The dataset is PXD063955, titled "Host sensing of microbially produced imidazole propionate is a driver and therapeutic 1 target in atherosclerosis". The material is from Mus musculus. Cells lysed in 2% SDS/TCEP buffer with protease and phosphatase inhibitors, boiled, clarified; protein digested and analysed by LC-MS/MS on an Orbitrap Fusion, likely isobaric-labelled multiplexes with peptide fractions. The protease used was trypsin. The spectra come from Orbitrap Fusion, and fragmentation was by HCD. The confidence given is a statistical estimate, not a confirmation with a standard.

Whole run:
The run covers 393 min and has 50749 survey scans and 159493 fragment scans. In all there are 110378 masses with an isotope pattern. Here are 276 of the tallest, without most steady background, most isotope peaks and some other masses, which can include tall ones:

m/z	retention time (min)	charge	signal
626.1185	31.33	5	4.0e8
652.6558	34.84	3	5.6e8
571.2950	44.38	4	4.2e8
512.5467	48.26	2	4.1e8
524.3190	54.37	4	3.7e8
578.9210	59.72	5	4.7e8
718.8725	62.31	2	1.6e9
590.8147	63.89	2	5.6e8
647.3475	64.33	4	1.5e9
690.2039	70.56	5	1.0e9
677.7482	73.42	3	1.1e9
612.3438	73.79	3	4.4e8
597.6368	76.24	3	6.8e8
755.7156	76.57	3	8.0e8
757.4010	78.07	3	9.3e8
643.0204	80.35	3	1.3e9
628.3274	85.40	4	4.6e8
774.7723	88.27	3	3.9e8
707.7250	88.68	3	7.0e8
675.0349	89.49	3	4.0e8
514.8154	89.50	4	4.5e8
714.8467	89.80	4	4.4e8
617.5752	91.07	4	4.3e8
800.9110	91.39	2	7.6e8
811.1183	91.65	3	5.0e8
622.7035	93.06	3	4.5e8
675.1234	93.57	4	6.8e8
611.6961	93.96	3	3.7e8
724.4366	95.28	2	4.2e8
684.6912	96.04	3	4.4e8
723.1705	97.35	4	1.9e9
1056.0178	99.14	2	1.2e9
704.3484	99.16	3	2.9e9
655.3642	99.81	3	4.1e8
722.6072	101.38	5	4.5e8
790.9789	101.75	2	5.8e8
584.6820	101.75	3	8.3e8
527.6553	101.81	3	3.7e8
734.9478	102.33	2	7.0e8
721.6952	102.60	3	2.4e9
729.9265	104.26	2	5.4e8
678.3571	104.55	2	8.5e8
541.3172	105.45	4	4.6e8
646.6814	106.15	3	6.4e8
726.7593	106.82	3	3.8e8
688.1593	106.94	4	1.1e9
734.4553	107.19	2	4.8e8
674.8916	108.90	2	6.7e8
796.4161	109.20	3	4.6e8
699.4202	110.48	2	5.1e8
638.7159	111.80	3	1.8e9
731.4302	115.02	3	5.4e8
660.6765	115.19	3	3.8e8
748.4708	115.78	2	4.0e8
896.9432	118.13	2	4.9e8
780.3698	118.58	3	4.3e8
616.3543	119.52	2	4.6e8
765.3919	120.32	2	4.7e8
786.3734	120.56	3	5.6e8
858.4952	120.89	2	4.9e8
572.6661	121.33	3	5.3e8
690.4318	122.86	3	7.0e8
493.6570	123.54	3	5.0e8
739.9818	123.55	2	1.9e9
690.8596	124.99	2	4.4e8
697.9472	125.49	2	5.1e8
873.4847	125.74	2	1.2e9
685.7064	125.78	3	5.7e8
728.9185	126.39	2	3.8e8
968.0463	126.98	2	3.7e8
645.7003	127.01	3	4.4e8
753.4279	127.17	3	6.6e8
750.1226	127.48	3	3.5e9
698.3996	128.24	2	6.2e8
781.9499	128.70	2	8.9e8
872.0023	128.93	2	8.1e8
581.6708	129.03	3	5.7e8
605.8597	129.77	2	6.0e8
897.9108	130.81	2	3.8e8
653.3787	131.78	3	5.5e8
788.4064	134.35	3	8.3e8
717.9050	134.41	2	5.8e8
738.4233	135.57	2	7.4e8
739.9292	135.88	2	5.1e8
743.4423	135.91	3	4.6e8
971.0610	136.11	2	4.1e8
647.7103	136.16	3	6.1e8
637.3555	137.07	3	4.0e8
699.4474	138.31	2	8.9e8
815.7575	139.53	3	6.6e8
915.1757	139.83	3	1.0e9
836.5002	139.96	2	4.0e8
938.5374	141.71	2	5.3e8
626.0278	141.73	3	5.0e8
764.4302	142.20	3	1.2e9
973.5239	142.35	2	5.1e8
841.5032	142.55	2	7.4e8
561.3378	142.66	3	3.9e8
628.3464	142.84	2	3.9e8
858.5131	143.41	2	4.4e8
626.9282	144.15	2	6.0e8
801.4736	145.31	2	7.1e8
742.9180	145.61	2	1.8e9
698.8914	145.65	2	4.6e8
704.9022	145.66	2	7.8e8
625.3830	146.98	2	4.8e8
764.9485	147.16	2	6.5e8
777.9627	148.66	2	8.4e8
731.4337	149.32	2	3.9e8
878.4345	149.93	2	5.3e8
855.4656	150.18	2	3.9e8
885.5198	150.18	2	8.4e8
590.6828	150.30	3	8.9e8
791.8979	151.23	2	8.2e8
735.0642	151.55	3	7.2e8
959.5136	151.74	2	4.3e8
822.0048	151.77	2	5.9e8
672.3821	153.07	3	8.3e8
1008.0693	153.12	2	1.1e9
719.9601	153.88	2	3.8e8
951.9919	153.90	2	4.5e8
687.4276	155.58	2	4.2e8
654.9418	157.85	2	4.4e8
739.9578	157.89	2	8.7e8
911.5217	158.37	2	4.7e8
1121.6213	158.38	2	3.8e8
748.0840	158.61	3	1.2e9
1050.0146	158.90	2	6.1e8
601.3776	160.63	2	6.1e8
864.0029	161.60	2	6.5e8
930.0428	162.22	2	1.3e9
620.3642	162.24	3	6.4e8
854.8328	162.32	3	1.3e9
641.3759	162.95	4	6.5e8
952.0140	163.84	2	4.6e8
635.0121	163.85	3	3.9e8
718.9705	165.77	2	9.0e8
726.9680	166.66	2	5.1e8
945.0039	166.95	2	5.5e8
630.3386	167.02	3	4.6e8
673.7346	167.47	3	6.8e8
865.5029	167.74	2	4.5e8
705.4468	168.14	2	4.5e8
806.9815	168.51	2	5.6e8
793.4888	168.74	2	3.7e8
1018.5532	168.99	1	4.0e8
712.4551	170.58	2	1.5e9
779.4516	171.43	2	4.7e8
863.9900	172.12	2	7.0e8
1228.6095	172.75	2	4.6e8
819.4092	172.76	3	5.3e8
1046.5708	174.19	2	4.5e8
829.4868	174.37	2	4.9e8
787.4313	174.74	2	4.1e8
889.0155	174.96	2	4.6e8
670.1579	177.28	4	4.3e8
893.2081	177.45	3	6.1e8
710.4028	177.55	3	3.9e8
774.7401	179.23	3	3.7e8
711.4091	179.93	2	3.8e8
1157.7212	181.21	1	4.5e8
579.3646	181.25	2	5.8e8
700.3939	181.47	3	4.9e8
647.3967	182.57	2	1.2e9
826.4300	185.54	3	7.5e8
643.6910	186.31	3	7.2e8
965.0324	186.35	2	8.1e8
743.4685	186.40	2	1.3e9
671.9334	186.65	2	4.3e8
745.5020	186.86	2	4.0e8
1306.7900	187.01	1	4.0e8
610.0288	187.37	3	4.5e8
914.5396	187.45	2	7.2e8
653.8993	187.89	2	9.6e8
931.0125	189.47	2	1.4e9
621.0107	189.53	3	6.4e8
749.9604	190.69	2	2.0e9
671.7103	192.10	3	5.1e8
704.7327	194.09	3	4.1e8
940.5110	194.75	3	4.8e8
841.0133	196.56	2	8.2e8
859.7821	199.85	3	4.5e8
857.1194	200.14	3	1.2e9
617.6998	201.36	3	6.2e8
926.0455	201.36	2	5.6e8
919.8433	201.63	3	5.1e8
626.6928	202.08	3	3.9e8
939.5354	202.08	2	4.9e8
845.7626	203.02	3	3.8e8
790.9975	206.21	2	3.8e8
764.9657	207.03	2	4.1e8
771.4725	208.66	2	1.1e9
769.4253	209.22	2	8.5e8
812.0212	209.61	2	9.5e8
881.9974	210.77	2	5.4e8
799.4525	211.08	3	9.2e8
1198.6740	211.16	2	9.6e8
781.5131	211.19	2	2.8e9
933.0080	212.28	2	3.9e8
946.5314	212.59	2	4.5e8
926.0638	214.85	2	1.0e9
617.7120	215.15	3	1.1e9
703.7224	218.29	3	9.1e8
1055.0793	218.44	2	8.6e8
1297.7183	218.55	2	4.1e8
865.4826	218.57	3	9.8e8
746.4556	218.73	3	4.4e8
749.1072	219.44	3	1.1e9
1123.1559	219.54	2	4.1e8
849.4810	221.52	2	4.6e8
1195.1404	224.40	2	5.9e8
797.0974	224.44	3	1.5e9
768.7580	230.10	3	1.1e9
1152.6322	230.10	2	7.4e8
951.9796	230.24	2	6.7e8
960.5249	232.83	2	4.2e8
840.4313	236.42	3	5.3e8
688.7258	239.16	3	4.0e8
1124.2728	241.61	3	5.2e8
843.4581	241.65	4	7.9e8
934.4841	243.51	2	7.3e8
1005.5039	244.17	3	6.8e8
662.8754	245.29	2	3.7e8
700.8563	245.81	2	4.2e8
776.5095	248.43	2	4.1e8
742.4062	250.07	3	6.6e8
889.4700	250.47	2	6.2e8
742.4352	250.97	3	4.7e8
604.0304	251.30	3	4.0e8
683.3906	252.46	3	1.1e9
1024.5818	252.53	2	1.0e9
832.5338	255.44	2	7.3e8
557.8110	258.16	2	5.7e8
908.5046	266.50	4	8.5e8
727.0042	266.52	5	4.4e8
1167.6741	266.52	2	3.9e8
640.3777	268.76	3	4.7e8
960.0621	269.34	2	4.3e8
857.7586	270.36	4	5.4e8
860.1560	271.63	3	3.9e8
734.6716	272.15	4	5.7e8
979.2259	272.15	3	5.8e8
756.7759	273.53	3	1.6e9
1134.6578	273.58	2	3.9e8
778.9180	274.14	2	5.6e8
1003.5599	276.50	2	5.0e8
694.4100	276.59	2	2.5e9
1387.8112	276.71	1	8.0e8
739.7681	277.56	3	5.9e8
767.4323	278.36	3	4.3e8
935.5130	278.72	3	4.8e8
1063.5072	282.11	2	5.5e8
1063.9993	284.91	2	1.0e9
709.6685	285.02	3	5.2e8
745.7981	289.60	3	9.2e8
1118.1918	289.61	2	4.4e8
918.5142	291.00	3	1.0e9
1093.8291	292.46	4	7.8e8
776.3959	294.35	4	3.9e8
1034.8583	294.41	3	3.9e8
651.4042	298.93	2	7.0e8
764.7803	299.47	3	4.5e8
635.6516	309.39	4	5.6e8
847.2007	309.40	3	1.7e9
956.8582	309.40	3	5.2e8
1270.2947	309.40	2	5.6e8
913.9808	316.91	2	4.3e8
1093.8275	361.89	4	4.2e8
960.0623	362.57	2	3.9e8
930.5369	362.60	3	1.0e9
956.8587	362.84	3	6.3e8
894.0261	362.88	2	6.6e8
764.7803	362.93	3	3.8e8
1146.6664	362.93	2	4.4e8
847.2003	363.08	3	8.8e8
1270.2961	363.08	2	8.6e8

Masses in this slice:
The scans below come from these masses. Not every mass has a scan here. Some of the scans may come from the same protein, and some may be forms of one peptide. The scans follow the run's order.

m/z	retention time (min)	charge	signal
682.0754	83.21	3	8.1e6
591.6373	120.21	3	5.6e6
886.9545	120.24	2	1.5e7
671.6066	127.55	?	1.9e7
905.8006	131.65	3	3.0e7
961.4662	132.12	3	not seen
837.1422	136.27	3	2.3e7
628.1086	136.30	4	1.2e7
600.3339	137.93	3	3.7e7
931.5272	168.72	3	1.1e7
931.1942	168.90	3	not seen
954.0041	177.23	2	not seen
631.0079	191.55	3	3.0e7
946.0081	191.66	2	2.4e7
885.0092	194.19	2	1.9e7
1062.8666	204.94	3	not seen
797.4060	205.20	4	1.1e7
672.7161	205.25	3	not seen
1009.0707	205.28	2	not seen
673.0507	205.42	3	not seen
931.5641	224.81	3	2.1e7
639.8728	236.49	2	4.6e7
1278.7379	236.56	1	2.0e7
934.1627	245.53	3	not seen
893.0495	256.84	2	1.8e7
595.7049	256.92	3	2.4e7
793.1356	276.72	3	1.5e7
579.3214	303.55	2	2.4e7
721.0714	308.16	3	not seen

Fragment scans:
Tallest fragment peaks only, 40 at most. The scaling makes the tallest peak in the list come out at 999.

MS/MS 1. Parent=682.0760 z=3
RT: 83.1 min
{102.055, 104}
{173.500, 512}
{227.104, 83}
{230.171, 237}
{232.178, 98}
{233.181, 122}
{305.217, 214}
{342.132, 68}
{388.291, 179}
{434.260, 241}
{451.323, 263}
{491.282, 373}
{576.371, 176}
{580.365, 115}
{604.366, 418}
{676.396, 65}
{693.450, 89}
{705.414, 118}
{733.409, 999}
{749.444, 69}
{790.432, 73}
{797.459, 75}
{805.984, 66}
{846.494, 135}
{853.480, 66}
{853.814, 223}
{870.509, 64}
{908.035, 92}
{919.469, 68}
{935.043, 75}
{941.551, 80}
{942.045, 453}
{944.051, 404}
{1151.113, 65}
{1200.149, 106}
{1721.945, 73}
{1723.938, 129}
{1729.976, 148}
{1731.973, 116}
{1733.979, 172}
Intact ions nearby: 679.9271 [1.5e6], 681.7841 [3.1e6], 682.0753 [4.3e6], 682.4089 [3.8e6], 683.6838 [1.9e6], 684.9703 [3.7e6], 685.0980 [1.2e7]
Hits:
1. [TMTpro]-ELNEEK[TMTpro]LEK[TMTpro] (99%)
Protein: Nucleolar protein 56 (Nop56, Q9D6Z1)
Assigned peaks: 102.06 imm E; 305.22 tag ion; 434.26 b1; 451.32 y1; 580.37 y2; 676.40 b6++; 693.45 y3; 749.44 y7++; 790.43 b4; 797.46 b8++; 805.98 y8++; 919.47 b5

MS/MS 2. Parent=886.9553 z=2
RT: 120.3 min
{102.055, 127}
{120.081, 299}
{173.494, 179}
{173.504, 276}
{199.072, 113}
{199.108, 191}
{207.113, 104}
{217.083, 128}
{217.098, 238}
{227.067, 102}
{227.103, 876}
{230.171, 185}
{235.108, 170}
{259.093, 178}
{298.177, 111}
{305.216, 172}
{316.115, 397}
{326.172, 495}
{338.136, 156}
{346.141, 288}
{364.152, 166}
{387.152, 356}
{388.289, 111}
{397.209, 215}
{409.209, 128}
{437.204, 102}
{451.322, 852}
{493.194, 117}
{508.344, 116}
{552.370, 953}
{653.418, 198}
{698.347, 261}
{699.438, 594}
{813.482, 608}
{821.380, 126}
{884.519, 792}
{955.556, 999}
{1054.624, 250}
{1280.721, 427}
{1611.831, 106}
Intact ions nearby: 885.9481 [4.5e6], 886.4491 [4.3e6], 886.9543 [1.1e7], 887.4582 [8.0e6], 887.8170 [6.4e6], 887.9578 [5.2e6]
Hits:
1. FSEEPEVAANFTK[TMTpro] (99%)
Protein: Nucleolar protein 56 (Nop56, Q9D6Z1)
Assigned peaks: 102.06 imm E; 120.08 imm F; 199.07 int(SE-H2O); 199.11 int(EP-CO); 207.11 a2; 217.08 int(SE); 217.10 b2-H2O; 227.10 int(EP); 235.11 b2; 259.09 int(EE); 305.22 tag ion; 326.17 int(PEV); 346.14 b3-H2O; 364.15 b3; 397.21 int(PEVA); 451.32 y1; 493.19 b4; 552.37 y2; 699.44 y3; 813.48 y4; 884.52 y5; 955.56 y6; 1054.62 y7; 1280.72 y9

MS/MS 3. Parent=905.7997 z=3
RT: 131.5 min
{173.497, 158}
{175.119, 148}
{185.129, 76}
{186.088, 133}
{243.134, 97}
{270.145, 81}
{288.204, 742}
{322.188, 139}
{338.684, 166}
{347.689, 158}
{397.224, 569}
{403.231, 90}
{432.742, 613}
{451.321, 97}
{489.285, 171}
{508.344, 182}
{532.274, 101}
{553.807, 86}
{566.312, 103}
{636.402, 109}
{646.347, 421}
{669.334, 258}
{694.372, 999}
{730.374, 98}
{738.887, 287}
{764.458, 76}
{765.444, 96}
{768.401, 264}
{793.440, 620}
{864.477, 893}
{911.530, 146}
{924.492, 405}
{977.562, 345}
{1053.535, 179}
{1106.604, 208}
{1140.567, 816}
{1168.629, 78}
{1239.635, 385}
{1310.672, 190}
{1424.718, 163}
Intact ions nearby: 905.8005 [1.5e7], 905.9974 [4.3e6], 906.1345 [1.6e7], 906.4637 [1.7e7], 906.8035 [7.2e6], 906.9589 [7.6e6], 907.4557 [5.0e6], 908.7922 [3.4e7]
Hits:
1. [TMTpro]-SSSQVALENANAVSEGVVHEDLR (99%)
Protein: Nucleolar protein 56 (Nop56, Q9D6Z1)
Assigned peaks: 175.12 y1; 185.13 int(AL); 186.09 int(NA); 243.13 int(LE); 288.20 y2; 403.23 y3; 532.27 y4; 566.31 b3; 669.33 y5; 694.37 b4; 765.44 a5; 768.40 y6; 793.44 b5; 864.48 b6; 924.49 y8; 977.56 b7; 1053.54 y9; 1106.60 b8; 1140.57 y10; 1239.64 y11; 1310.67 y12; 1424.72 y13

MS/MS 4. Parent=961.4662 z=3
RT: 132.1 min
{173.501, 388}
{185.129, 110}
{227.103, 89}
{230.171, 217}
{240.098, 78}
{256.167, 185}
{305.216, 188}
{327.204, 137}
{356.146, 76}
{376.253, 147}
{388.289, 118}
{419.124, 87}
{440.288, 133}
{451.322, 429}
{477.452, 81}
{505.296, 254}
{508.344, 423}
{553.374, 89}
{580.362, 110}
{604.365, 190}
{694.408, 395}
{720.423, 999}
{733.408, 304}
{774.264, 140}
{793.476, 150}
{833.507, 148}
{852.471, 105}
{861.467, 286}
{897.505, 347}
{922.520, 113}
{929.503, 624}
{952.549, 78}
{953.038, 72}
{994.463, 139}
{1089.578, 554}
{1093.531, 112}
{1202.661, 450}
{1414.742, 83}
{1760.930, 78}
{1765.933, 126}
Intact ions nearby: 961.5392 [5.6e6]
Hits:
1. LAALALASSENSSTPEEC[Carbamidomethyl]EEVNEK[TMTpro] (90%)
Protein: Nucleolar protein 56 (Nop56, Q9D6Z1)
Assigned peaks: 185.13 b2; 256.17 b3; 305.22 tag ion; 440.29 b5; 451.32 y1; 553.37 b6; 580.36 y2; 694.41 y3; 793.48 y4; 922.52 y5

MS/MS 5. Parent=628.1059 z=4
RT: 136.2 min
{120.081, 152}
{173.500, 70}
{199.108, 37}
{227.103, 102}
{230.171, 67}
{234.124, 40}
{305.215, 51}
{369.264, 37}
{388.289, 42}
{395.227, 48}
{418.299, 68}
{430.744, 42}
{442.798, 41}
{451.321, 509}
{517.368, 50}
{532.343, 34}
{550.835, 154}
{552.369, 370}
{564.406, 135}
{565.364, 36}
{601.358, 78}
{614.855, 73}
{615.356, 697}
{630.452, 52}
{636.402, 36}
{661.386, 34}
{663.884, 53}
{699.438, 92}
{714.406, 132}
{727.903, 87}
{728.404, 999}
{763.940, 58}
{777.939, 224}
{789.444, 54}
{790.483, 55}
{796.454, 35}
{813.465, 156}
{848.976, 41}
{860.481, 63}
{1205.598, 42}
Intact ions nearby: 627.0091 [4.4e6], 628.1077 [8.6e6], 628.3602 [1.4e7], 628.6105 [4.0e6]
Compared with scan 2, this peptide measures about 736.50 Da heavier. Shared peaks include that scan's y1, y2 and y3.
Hits:
1. [TMTpro]-K[TMTpro]FSEEPEVAANFTK[TMTpro] (99%)
Protein: Nucleolar protein 56 (Nop56, Q9D6Z1)
Assigned peaks: 120.08 imm F; 199.11 int(EP-CO); 227.10 int(EP); 305.22 tag ion; 369.26 b1++; 442.80 b2++; 451.32 y1; 550.84 b4++; 552.37 y2; 615.36 b5++; 663.88 b6++; 699.44 y3; 728.40 b7++; 777.94 b8++; 796.45 y4-NH3; 848.98 b10++

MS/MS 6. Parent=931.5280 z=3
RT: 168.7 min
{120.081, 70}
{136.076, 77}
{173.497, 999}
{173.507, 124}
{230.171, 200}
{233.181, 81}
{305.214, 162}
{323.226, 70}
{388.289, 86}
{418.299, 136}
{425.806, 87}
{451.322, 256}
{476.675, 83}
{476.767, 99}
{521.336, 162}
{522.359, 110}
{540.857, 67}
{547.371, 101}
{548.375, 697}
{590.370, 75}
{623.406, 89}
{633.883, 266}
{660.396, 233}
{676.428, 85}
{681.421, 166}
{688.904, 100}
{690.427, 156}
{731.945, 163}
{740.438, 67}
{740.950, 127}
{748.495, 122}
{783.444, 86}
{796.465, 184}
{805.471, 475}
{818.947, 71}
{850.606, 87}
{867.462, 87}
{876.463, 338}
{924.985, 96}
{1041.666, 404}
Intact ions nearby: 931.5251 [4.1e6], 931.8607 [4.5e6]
Hits:
1. [TMTpro]-LK[TMTpro]PQEN[Deamidated]GMEDPPVSLPK[TMTpro] (95%)
2. [TMTpro]-LK[TMTpro]PQ[Deamidated]ENGMEDPPVSLPK[TMTpro] (5%)
Too few site-determining ions to place the modification firmly.
Protein: Nucleolar protein 56 (Nop56, Q9D6Z1)
Assigned peaks (first sequence): 305.21 tag ion; 418.30 b1; 425.81 b2++; 451.32 y1; 521.34 y7++; 548.38 y2; 660.40 b6++; 688.90 b7++; 748.50 y4; 818.95 b9++; 850.61 b2; 867.46 b10-H2O++; 876.46 b10++; 924.99 b11++; 1041.67 y7

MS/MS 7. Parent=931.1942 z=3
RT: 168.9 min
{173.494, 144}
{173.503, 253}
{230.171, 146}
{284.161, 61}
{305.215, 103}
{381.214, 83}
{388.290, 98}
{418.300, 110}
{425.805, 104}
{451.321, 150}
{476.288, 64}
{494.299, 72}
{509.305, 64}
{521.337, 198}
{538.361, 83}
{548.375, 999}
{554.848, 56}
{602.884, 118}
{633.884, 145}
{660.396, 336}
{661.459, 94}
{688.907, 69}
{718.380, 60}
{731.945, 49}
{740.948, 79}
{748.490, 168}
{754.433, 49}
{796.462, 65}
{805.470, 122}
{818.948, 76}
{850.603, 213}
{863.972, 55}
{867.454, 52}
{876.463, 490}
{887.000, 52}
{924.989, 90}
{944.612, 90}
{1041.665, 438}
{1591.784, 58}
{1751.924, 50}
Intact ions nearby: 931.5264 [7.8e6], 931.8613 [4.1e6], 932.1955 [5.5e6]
Relative to scan 6, this peptide measures about 1.00 Da lighter. Shared peaks include scan 6's b1, b2, b2++, y1, y2, y4, y7 and y7++.
Hits:
1. [TMTpro]-LK[TMTpro]PQENGMEDPPVSLPK[TMTpro] (90%)
Protein: Nucleolar protein 56 (Nop56, Q9D6Z1)
Assigned peaks: 284.16 int(PVS); 305.22 tag ion; 381.21 int(PPVS); 418.30 b1; 425.81 b2++; 451.32 y1; 494.30 int(PPVSL); 521.34 y7++; 538.36 b4++; 548.38 y2; 602.88 b5++; 661.46 y3; 748.49 y4; 850.60 b2; 867.45 b10-NH3++; 944.61 y6; 1041.67 y7

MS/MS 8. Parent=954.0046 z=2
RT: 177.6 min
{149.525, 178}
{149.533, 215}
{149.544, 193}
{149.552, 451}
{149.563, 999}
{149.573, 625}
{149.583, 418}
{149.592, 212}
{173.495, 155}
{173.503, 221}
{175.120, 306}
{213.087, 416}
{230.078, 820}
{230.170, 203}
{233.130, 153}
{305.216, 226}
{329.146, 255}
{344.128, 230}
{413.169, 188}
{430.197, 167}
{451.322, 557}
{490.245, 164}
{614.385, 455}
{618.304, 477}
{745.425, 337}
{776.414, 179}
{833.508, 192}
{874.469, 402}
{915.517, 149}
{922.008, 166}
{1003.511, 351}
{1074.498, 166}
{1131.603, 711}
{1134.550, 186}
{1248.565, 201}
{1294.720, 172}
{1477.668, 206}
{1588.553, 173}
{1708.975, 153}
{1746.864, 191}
Hits:
1. [TMTpro]-LQISSPPFDQPMSR (90%)
Protein: Cyclin-dependent kinase 17 (Cdk17, Q8K0D0)
Assigned peaks: 175.12 y1; 305.22 tag ion; 490.25 y4; 618.30 y5; 833.51 b5; 1074.50 y9; 1248.57 y11

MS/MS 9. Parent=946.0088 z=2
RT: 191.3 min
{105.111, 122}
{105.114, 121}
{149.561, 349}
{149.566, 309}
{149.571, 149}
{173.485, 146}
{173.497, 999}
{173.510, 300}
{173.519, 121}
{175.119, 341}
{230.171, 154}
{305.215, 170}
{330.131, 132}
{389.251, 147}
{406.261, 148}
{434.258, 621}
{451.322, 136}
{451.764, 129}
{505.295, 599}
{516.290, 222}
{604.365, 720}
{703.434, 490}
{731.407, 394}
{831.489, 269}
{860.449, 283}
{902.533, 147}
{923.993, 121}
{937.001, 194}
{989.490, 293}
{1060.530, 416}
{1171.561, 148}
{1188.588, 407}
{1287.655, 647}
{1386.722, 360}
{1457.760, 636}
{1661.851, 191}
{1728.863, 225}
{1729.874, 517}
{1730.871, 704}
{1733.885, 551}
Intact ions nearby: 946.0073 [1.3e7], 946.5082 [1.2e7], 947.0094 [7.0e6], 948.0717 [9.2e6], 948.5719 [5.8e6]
Hits:
1. [TMTpro]-EAVVQAEEAAAEITR (99%)
Protein: Nucleolar protein 56 (Nop56, Q9D6Z1)
Assigned peaks: 175.12 y1; 305.22 tag ion; 330.13 int(AEE); 389.25 y3; 406.26 a1; 434.26 b1; 505.30 b2; 604.37 b3; 703.43 b4; 731.41 y7; 831.49 b5; 860.45 y8; 902.53 b6; 937.00 precursor-H2O++; 989.49 y9; 1060.53 y10; 1171.56 y11-NH3; 1188.59 y11; 1287.66 y12; 1386.72 y13; 1457.76 y14

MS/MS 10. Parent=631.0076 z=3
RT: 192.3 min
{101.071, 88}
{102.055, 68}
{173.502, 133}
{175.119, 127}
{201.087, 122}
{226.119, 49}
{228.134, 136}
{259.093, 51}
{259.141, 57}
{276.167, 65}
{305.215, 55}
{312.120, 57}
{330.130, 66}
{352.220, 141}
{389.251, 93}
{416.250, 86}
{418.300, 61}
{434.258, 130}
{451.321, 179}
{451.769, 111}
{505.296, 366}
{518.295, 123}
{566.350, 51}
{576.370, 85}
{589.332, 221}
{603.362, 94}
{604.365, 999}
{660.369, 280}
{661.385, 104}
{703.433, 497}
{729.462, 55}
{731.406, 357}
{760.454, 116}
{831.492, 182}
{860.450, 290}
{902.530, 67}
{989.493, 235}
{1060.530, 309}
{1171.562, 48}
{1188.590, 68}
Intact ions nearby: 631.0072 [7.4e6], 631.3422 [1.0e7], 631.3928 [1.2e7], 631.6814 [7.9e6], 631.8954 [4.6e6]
The same neutral mass as scan 9, in a different charge state. Recurring here: scan 9's b6, y1, y3, y7, y8, y9, y10 and y11.
Hits:
1. [TMTpro]-EAVVQAEEAAAEITR (99%)
Protein: Nucleolar protein 56 (Nop56, Q9D6Z1)
Assigned peaks: 101.07 imm Q; 102.06 imm E; 175.12 y1; 201.09 int(AE); 228.13 int(VQ); 259.09 int(EE); 259.14 y2-NH3; 276.17 y2; 305.22 tag ion; 312.12 int(AEE-H2O); 330.13 int(AEE); 389.25 y3; 434.26 b1; 505.30 b2; 518.30 y4; 576.37 a3; 589.33 y5; 604.37 b3; 660.37 y6; 703.43 b4; 731.41 y7; 831.49 b5; 860.45 y8; 902.53 b6; 989.49 y9; 1060.53 y10; 1171.56 y11-NH3; 1188.59 y11

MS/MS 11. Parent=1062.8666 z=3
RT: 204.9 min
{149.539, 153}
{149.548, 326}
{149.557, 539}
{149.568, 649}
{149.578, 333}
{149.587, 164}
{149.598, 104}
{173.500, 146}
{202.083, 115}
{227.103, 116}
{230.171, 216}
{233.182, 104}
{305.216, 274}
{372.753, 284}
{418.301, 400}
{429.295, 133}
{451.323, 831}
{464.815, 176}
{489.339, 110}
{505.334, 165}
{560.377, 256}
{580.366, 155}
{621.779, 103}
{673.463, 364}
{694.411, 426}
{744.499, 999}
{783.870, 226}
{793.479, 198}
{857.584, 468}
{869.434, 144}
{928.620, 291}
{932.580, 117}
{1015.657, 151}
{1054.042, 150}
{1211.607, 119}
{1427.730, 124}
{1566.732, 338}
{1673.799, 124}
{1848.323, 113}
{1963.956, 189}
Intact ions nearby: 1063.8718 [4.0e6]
Compared with scan 4, the neutral mass is about 304.20 Da heavier. Recurring here: that scan's y1, y2, y3 and y4. Shifted by that mass: scan 4's b2 to 489.34, b3 to 560.38, b5 to 744.50, b6 to 857.58.
Hits:
1. [TMTpro]-LAALALASSENSSTPEEC[Carbamidomethyl]EEVNEK[TMTpro] (99%)
Protein: Nucleolar protein 56 (Nop56, Q9D6Z1)
Assigned peaks: 202.08 int(NS); 227.10 int(PE); 305.22 tag ion; 418.30 b1; 451.32 y1; 489.34 b2; 560.38 b3; 580.37 y2; 673.46 b4; 694.41 y3; 744.50 b5; 783.87 y10++; 793.48 y4; 857.58 b6; 928.62 b7; 1015.66 b8; 1211.61 y7; 1566.73 y10

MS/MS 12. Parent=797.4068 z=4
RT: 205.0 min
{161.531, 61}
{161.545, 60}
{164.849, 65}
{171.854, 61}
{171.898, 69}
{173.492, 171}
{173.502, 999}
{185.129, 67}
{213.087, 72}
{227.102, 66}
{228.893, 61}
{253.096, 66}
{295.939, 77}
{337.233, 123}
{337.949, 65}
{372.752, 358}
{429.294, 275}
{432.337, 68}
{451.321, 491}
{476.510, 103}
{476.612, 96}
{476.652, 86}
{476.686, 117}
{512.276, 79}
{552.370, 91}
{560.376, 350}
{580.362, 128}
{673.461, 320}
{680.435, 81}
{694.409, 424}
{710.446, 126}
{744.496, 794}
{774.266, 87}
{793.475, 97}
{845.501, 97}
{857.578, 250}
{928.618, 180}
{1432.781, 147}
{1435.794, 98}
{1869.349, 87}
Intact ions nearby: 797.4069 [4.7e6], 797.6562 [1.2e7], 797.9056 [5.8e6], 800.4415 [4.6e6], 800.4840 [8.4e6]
The same neutral mass as scan 11, at another charge and at about the same time. Recurring here: that scan's b4, b5, b6, b7, y1, y2, y3 and y4.
Hits:
1. [TMTpro]-LAALALASSENSSTPEEC[Carbamidomethyl]EEVNEK[TMTpro] (90%)
Protein: Nucleolar protein 56 (Nop56, Q9D6Z1)
Assigned peaks: 185.13 int(AL); 227.10 int(PE); 451.32 y1; 560.38 b3; 580.36 y2; 673.46 b4; 694.41 y3; 744.50 b5; 774.27 int(PEEC[Carbamidomethyl]EE); 793.48 y4; 857.58 b6; 928.62 b7

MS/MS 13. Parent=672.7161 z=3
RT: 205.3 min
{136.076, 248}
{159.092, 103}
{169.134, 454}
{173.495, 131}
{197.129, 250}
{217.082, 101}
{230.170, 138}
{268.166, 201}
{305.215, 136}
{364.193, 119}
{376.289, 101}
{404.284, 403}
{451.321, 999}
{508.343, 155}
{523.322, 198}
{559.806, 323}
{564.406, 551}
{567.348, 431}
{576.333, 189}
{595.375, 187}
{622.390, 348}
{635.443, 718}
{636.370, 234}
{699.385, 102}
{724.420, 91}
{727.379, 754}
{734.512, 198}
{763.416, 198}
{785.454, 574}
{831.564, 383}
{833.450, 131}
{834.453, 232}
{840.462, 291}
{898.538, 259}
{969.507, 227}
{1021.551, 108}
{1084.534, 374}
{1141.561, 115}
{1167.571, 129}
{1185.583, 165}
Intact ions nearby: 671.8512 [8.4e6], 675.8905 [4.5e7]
Hits:
1. [TMTpro]-VYC[Carbamidomethyl]LEDTPVALK[TMTpro] (99%)
Protein: Netrin receptor UNC5B (Unc5b, Q8K1S3)
Assigned peaks: 136.08 imm Y; 169.13 int(PV-CO); 197.13 int(PV); 217.08 int(DT); 268.17 int(PVA); 305.22 tag ion; 376.29 a1; 404.28 b1; 451.32 y1; 564.41 y2; 567.35 b2; 635.44 y3; 699.39 a3; 727.38 b3; 734.51 y4; 831.56 y5; 840.46 b4; 969.51 b5; 1084.53 b6; 1167.57 b7-H2O; 1185.58 b7

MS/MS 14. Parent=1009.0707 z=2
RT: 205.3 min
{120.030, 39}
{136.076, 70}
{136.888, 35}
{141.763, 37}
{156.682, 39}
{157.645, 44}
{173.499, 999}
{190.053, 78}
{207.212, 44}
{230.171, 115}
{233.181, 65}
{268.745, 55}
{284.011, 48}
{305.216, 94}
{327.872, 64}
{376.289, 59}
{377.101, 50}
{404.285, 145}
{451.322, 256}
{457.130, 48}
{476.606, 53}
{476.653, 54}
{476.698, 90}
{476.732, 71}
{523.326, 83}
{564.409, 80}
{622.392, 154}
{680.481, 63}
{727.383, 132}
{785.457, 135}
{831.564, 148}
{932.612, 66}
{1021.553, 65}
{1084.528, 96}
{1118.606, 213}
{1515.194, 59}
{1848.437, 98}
Hits:
1. [TMTpro]-VYC[Carbamidomethyl]LEDTPVALK[TMTpro] at M+1 (99%)
Protein: Netrin receptor UNC5B (Unc5b, Q8K1S3)
Assigned peaks: 136.08 imm Y; 305.22 tag ion; 376.29 a1; 404.29 b1; 451.32 y1; 564.41 y2; 727.38 b3; 831.56 y5; 932.61 y6; 1084.53 b6

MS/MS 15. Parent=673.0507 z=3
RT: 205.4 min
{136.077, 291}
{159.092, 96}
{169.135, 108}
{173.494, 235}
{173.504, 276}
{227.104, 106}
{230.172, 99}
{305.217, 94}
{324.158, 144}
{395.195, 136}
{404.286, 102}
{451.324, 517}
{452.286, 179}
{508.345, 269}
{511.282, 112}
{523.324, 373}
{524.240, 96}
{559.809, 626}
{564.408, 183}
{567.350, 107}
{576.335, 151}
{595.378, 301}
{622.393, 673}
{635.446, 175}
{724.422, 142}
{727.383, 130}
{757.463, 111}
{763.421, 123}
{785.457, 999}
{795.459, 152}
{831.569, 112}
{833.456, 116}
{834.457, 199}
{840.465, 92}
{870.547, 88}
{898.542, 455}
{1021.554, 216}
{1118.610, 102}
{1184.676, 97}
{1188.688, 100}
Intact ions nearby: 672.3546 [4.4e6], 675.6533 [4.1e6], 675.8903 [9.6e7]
Hits:
1. [TMTpro]-VYC[Carbamidomethyl]LEDTPVALK[TMTpro] at M+1 (99%)
Protein: Netrin receptor UNC5B (Unc5b, Q8K1S3)
Assigned peaks: 136.08 imm Y; 305.22 tag ion; 404.29 b1; 451.32 y1; 564.41 y2; 567.35 b2; 635.45 y3; 727.38 b3; 831.57 y5; 840.47 b4

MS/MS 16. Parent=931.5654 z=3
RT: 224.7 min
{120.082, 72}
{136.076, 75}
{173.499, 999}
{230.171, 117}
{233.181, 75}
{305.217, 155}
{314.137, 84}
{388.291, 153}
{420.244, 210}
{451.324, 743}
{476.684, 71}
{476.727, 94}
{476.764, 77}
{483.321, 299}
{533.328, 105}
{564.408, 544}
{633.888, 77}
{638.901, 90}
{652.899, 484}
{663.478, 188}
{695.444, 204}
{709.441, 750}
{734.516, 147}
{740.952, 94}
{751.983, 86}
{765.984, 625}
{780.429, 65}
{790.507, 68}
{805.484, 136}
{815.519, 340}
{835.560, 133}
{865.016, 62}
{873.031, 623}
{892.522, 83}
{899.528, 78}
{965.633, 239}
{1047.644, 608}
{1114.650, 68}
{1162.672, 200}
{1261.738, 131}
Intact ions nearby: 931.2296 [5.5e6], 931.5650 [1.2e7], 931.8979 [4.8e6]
Hits:
1. [TMTpro]-DIK[TMTpro]PQNLLVDPDTAVLK[TMTpro] at M+1 (90%)
Protein: Glycogen synthase kinase-3 alpha (Gsk3a, Q2NL51)
Assigned peaks: 305.22 tag ion; 314.14 int(PDT); 420.24 b1; 451.32 y1; 483.32 b3++; 533.33 b2; 564.41 y2; 652.90 b6++; 663.48 y3; 709.44 b7++; 734.52 y4; 765.98 b8++; 815.52 b9++; 835.56 y5; 873.03 b10++; 965.63 b3; 1047.64 y7; 1114.65 b15++; 1162.67 y8; 1261.74 y9

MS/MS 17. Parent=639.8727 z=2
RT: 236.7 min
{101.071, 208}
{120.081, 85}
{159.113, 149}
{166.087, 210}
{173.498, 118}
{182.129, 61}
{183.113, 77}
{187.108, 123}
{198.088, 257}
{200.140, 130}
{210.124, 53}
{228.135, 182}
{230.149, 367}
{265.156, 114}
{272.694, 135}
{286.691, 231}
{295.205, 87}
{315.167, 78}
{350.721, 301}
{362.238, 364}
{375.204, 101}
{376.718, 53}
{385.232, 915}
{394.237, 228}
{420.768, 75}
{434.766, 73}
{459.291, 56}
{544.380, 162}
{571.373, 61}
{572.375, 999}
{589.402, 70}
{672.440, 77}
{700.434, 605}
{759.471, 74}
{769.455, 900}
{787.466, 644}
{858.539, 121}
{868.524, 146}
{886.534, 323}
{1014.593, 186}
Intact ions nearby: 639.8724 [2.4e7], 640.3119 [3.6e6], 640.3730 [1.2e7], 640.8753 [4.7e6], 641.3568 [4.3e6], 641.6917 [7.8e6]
Hits:
1. [TMTpro]-GPLQSVQVF (99%)
Protein: Small ribosomal subunit protein uS9 (Rps16, P14131)
Assigned peaks: 101.07 imm Q; 120.08 imm F; 159.11 int(SV-CO); 166.09 y1; 187.11 int(SV); 200.14 int(VQ-CO); 228.14 int(VQ); 265.16 y2; 315.17 int(QSV); 362.24 b1; 375.20 y3-H2O; 459.29 b2; 544.38 a3; 572.38 b3; 672.44 a4; 700.43 b4; 759.47 a5; 769.46 b5-H2O; 787.47 b5; 858.54 a6; 868.52 b6-H2O; 886.53 b6; 1014.59 b7

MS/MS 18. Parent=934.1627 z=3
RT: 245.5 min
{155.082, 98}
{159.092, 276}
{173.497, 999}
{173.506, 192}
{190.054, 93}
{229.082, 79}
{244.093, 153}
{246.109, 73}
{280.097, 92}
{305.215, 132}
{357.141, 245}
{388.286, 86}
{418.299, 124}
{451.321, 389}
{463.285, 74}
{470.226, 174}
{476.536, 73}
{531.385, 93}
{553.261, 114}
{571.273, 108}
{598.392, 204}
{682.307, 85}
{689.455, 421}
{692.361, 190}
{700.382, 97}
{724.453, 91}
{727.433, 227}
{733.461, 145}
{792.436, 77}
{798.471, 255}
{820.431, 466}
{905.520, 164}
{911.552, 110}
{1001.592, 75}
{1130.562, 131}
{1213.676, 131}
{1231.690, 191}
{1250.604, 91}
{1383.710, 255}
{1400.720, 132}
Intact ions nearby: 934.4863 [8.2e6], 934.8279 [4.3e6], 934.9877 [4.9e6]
Hits:
1. [TMTpro]-LLGTPSQETWPGVSSNDEFK[TMTpro] (99%)
Protein: Cyclin-dependent kinase 17 (Cdk17, Q8K0D0)
Assigned peaks: 159.09 imm W; 305.22 tag ion; 418.30 b1; 451.32 y1; 531.39 b2; 598.39 y2; 689.46 b4; 692.36 y10++; 727.43 y3; 1001.59 b7; 1130.56 y7; 1213.68 b9-H2O; 1231.69 b9; 1383.71 y10

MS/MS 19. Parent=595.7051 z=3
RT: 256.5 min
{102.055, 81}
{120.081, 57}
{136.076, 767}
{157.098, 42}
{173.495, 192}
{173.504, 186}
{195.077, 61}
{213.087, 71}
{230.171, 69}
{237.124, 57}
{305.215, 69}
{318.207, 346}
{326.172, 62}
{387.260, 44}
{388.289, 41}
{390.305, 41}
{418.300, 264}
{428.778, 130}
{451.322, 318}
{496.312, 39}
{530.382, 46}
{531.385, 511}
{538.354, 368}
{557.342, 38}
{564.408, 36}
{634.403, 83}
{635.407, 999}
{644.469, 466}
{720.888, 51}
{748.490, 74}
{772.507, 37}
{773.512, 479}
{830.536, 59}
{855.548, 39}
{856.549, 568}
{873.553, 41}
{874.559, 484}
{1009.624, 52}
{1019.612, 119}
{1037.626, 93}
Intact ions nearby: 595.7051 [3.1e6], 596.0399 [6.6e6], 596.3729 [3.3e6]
Hits:
1. [TMTpro]-LLLETYLPSK[TMTpro] (99%)
Protein: Nucleolar protein 56 (Nop56, Q9D6Z1)
Assigned peaks: 102.06 imm E; 136.08 imm Y; 305.22 tag ion; 318.21 y3++; 390.31 a1; 418.30 b1; 451.32 y1; 531.39 b2; 538.35 y2; 635.41 y3; 644.47 b3; 748.49 y4; 773.51 b4; 856.55 b5-H2O; 874.56 b5; 1009.62 a6; 1019.61 b6-H2O; 1037.63 b6

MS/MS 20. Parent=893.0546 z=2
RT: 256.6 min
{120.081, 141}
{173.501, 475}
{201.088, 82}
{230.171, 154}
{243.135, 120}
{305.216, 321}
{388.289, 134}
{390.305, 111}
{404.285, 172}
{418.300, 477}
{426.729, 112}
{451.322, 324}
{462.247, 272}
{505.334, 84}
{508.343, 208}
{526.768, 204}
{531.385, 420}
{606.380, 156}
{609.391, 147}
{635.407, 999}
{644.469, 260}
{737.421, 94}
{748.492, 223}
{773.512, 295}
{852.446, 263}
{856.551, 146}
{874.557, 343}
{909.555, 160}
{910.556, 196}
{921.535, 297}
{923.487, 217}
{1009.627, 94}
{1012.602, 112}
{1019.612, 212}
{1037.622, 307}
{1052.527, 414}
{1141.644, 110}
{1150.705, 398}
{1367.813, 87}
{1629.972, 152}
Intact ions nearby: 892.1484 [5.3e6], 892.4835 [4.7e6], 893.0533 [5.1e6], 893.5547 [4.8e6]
Same neutral mass as scan 19, at another charge and at about the same time. The peaks in common include scan 19's b2, b3, b4, b5, b6, y1, y3 and y4.
Hits:
1. [TMTpro]-LLLETYLPSK[TMTpro] (99%)
Protein: Nucleolar protein 56 (Nop56, Q9D6Z1)
Assigned peaks: 243.14 int(LE); 305.22 tag ion; 390.31 a1; 418.30 b1; 451.32 y1; 531.39 b2; 635.41 y3; 644.47 b3; 748.49 y4; 773.51 b4; 856.55 b5-H2O; 874.56 b5; 1009.63 a6; 1012.60 y6; 1019.61 b6-H2O; 1037.62 b6; 1141.64 y7; 1150.71 b7; 1367.81 y9
Likely interfering peptide: [TMTpro]-VTTMDAELEFAIQPNTTGK[TMTpro] (3+, m/z 892.15): 505.33 b2; 508.34 y2; 606.38 b3; 609.39 y3; 737.42 b4; 852.45 b5; 921.54 y6; 923.49 b6; 1052.53 b7

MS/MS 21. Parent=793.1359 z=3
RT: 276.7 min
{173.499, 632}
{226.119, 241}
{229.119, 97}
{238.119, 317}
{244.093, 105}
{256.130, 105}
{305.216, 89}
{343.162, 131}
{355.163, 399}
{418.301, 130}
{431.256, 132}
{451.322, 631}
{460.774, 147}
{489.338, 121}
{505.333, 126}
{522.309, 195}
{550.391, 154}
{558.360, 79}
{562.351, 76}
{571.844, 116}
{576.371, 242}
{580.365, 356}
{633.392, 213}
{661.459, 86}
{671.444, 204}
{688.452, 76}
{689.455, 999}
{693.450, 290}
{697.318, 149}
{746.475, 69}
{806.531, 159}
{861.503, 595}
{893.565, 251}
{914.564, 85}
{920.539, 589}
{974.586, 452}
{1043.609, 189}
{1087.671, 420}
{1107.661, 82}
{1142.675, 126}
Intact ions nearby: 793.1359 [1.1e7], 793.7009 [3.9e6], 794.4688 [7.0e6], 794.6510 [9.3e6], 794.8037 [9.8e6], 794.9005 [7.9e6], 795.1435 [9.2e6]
Hits:
1. [TMTpro]-IASLPQEVQDVSLLEK[TMTpro] (99%)
Protein: Regulation of nuclear pre-mRNA domain-containing protein 1B (Rprd1b, Q9CSU0)
Assigned peaks: 226.12 int(PQ); 229.12 int(EV); 244.09 int(QD); 305.22 tag ion; 343.16 int(VQD); 355.16 int(PQE); 418.30 b1; 451.32 y1; 489.34 b2; 558.36 b3-H2O; 562.35 y2-H2O; 576.37 b3; 580.37 y2; 661.46 a4; 671.44 b4-H2O; 689.46 b4; 693.45 y3; 697.32 int(PQEVQD); 806.53 y4; 893.57 y5; 914.56 b6; 1043.61 b7; 1107.66 y7; 1142.68 b8

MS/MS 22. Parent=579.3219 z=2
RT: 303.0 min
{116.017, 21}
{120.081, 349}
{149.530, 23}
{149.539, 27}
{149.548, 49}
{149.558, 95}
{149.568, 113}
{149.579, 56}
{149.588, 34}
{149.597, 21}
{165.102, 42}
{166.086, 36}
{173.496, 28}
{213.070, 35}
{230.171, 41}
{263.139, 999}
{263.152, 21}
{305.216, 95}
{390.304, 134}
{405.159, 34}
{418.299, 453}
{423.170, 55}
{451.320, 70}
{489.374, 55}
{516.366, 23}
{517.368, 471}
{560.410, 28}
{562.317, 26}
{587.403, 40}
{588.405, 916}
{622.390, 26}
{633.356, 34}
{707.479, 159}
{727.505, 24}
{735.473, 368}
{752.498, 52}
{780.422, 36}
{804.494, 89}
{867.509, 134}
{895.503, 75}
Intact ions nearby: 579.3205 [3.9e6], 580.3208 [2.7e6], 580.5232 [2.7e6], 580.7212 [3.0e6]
Hits:
1. [TMTpro]-LVAFC[Carbamidomethyl]PF (99%)
Protein: Nucleolar protein 56 (Nop56, Q9D6Z1)
Assigned peaks: 120.08 imm F; 166.09 y1; 263.14 y2; 305.22 tag ion; 390.30 a1; 405.16 y3-H2O; 418.30 b1; 423.17 y3; 489.37 a2; 517.37 b2; 560.41 a3; 588.41 b3; 707.48 a4; 735.47 b4; 867.51 a5; 895.50 b5

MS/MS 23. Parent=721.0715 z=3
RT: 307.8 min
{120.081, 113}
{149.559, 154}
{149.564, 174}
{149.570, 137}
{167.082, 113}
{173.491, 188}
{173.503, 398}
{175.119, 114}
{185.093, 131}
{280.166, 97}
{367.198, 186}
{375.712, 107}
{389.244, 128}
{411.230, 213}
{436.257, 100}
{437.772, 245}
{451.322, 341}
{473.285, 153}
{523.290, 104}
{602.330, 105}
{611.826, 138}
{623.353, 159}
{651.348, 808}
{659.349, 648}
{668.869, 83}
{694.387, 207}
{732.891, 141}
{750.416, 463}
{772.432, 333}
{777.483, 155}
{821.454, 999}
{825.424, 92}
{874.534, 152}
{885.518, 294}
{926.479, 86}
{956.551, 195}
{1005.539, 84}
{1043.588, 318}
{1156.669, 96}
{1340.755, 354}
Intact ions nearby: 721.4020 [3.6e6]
Hits:
1. [TMTpro]-MSQVAPSLSALIGEAVGAR (99%)
Protein: Nucleolar protein 56 (Nop56, Q9D6Z1)
Assigned peaks: 167.08 int(PS-H2O); 175.12 y1; 185.09 int(PS); 436.26 b1; 473.29 y5; 523.29 b2; 602.33 y6; 623.35 a3; 651.35 b3; 659.35 y7; 750.42 b4; 772.43 y8; 821.45 b5; 885.52 y9; 956.55 y10; 1005.54 b7; 1043.59 y11; 1156.67 y12; 1340.76 y14

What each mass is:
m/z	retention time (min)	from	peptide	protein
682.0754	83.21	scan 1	[TMTpro]-ELNEEK[TMTpro]LEK[TMTpro]	Nop56
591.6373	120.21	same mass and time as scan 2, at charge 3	FSEEPEVAANFTK[TMTpro]	Nop56
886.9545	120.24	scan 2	FSEEPEVAANFTK[TMTpro]	Nop56
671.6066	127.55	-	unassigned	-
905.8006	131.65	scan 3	[TMTpro]-SSSQVALENANAVSEGVVHEDLR	Nop56
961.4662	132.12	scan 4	LAALALASSENSSTPEEC[Carbamidomethyl]EEVNEK[TMTpro]	Nop56
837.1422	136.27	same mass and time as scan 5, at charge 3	[TMTpro]-K[TMTpro]FSEEPEVAANFTK[TMTpro]	Nop56
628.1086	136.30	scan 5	[TMTpro]-K[TMTpro]FSEEPEVAANFTK[TMTpro]	Nop56
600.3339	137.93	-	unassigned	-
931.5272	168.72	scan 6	[TMTpro]-LK[TMTpro]PQEN[Deamidated]GMEDPPVSLPK[TMTpro] (site uncertain)	Nop56
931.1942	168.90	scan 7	[TMTpro]-LK[TMTpro]PQENGMEDPPVSLPK[TMTpro]	Nop56
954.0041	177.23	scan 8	[TMTpro]-LQISSPPFDQPMSR	Cdk17
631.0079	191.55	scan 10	[TMTpro]-EAVVQAEEAAAEITR	Nop56
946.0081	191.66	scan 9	[TMTpro]-EAVVQAEEAAAEITR	Nop56
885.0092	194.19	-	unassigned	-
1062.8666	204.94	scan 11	[TMTpro]-LAALALASSENSSTPEEC[Carbamidomethyl]EEVNEK[TMTpro]	Nop56
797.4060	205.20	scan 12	[TMTpro]-LAALALASSENSSTPEEC[Carbamidomethyl]EEVNEK[TMTpro]	Nop56
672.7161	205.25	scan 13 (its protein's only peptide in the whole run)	[TMTpro]-VYC[Carbamidomethyl]LEDTPVALK[TMTpro]	Unc5b (rests on one peptide)
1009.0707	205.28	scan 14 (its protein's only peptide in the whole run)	[TMTpro]-VYC[Carbamidomethyl]LEDTPVALK[TMTpro] at M+1	Unc5b (rests on one peptide)
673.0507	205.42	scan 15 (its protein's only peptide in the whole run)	[TMTpro]-VYC[Carbamidomethyl]LEDTPVALK[TMTpro] at M+1	Unc5b (rests on one peptide)
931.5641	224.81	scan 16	[TMTpro]-DIK[TMTpro]PQNLLVDPDTAVLK[TMTpro] at M+1	Gsk3a
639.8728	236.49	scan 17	[TMTpro]-GPLQSVQVF	Rps16
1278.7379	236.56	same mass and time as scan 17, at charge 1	[TMTpro]-GPLQSVQVF	Rps16
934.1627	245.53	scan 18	[TMTpro]-LLGTPSQETWPGVSSNDEFK[TMTpro]	Cdk17
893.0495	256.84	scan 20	[TMTpro]-LLLETYLPSK[TMTpro]	Nop56
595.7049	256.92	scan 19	[TMTpro]-LLLETYLPSK[TMTpro]	Nop56
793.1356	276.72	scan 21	[TMTpro]-IASLPQEVQDVSLLEK[TMTpro]	Rprd1b
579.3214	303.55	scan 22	[TMTpro]-LVAFC[Carbamidomethyl]PF	Nop56
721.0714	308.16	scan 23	[TMTpro]-MSQVAPSLSALIGEAVGAR	Nop56

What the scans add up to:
- Scans 1, 2, 3, 4, 5, 6, 7, 9, 10, 11, 12, 19, 20, 22 and 23: 10 peptides of Nucleolar protein 56 (Nop56, Q9D6Z1). These scans cover residues 48-87, 222-230, 289-307, 423-437, 454-477, 484-500 and 552-565 of its 580 residues.
- Scans 8 and 18: 2 peptides of Cyclin-dependent kinase 17 (Cdk17, Q8K0D0). These scans cover residues 161-174 and 404-423 of its 523 residues.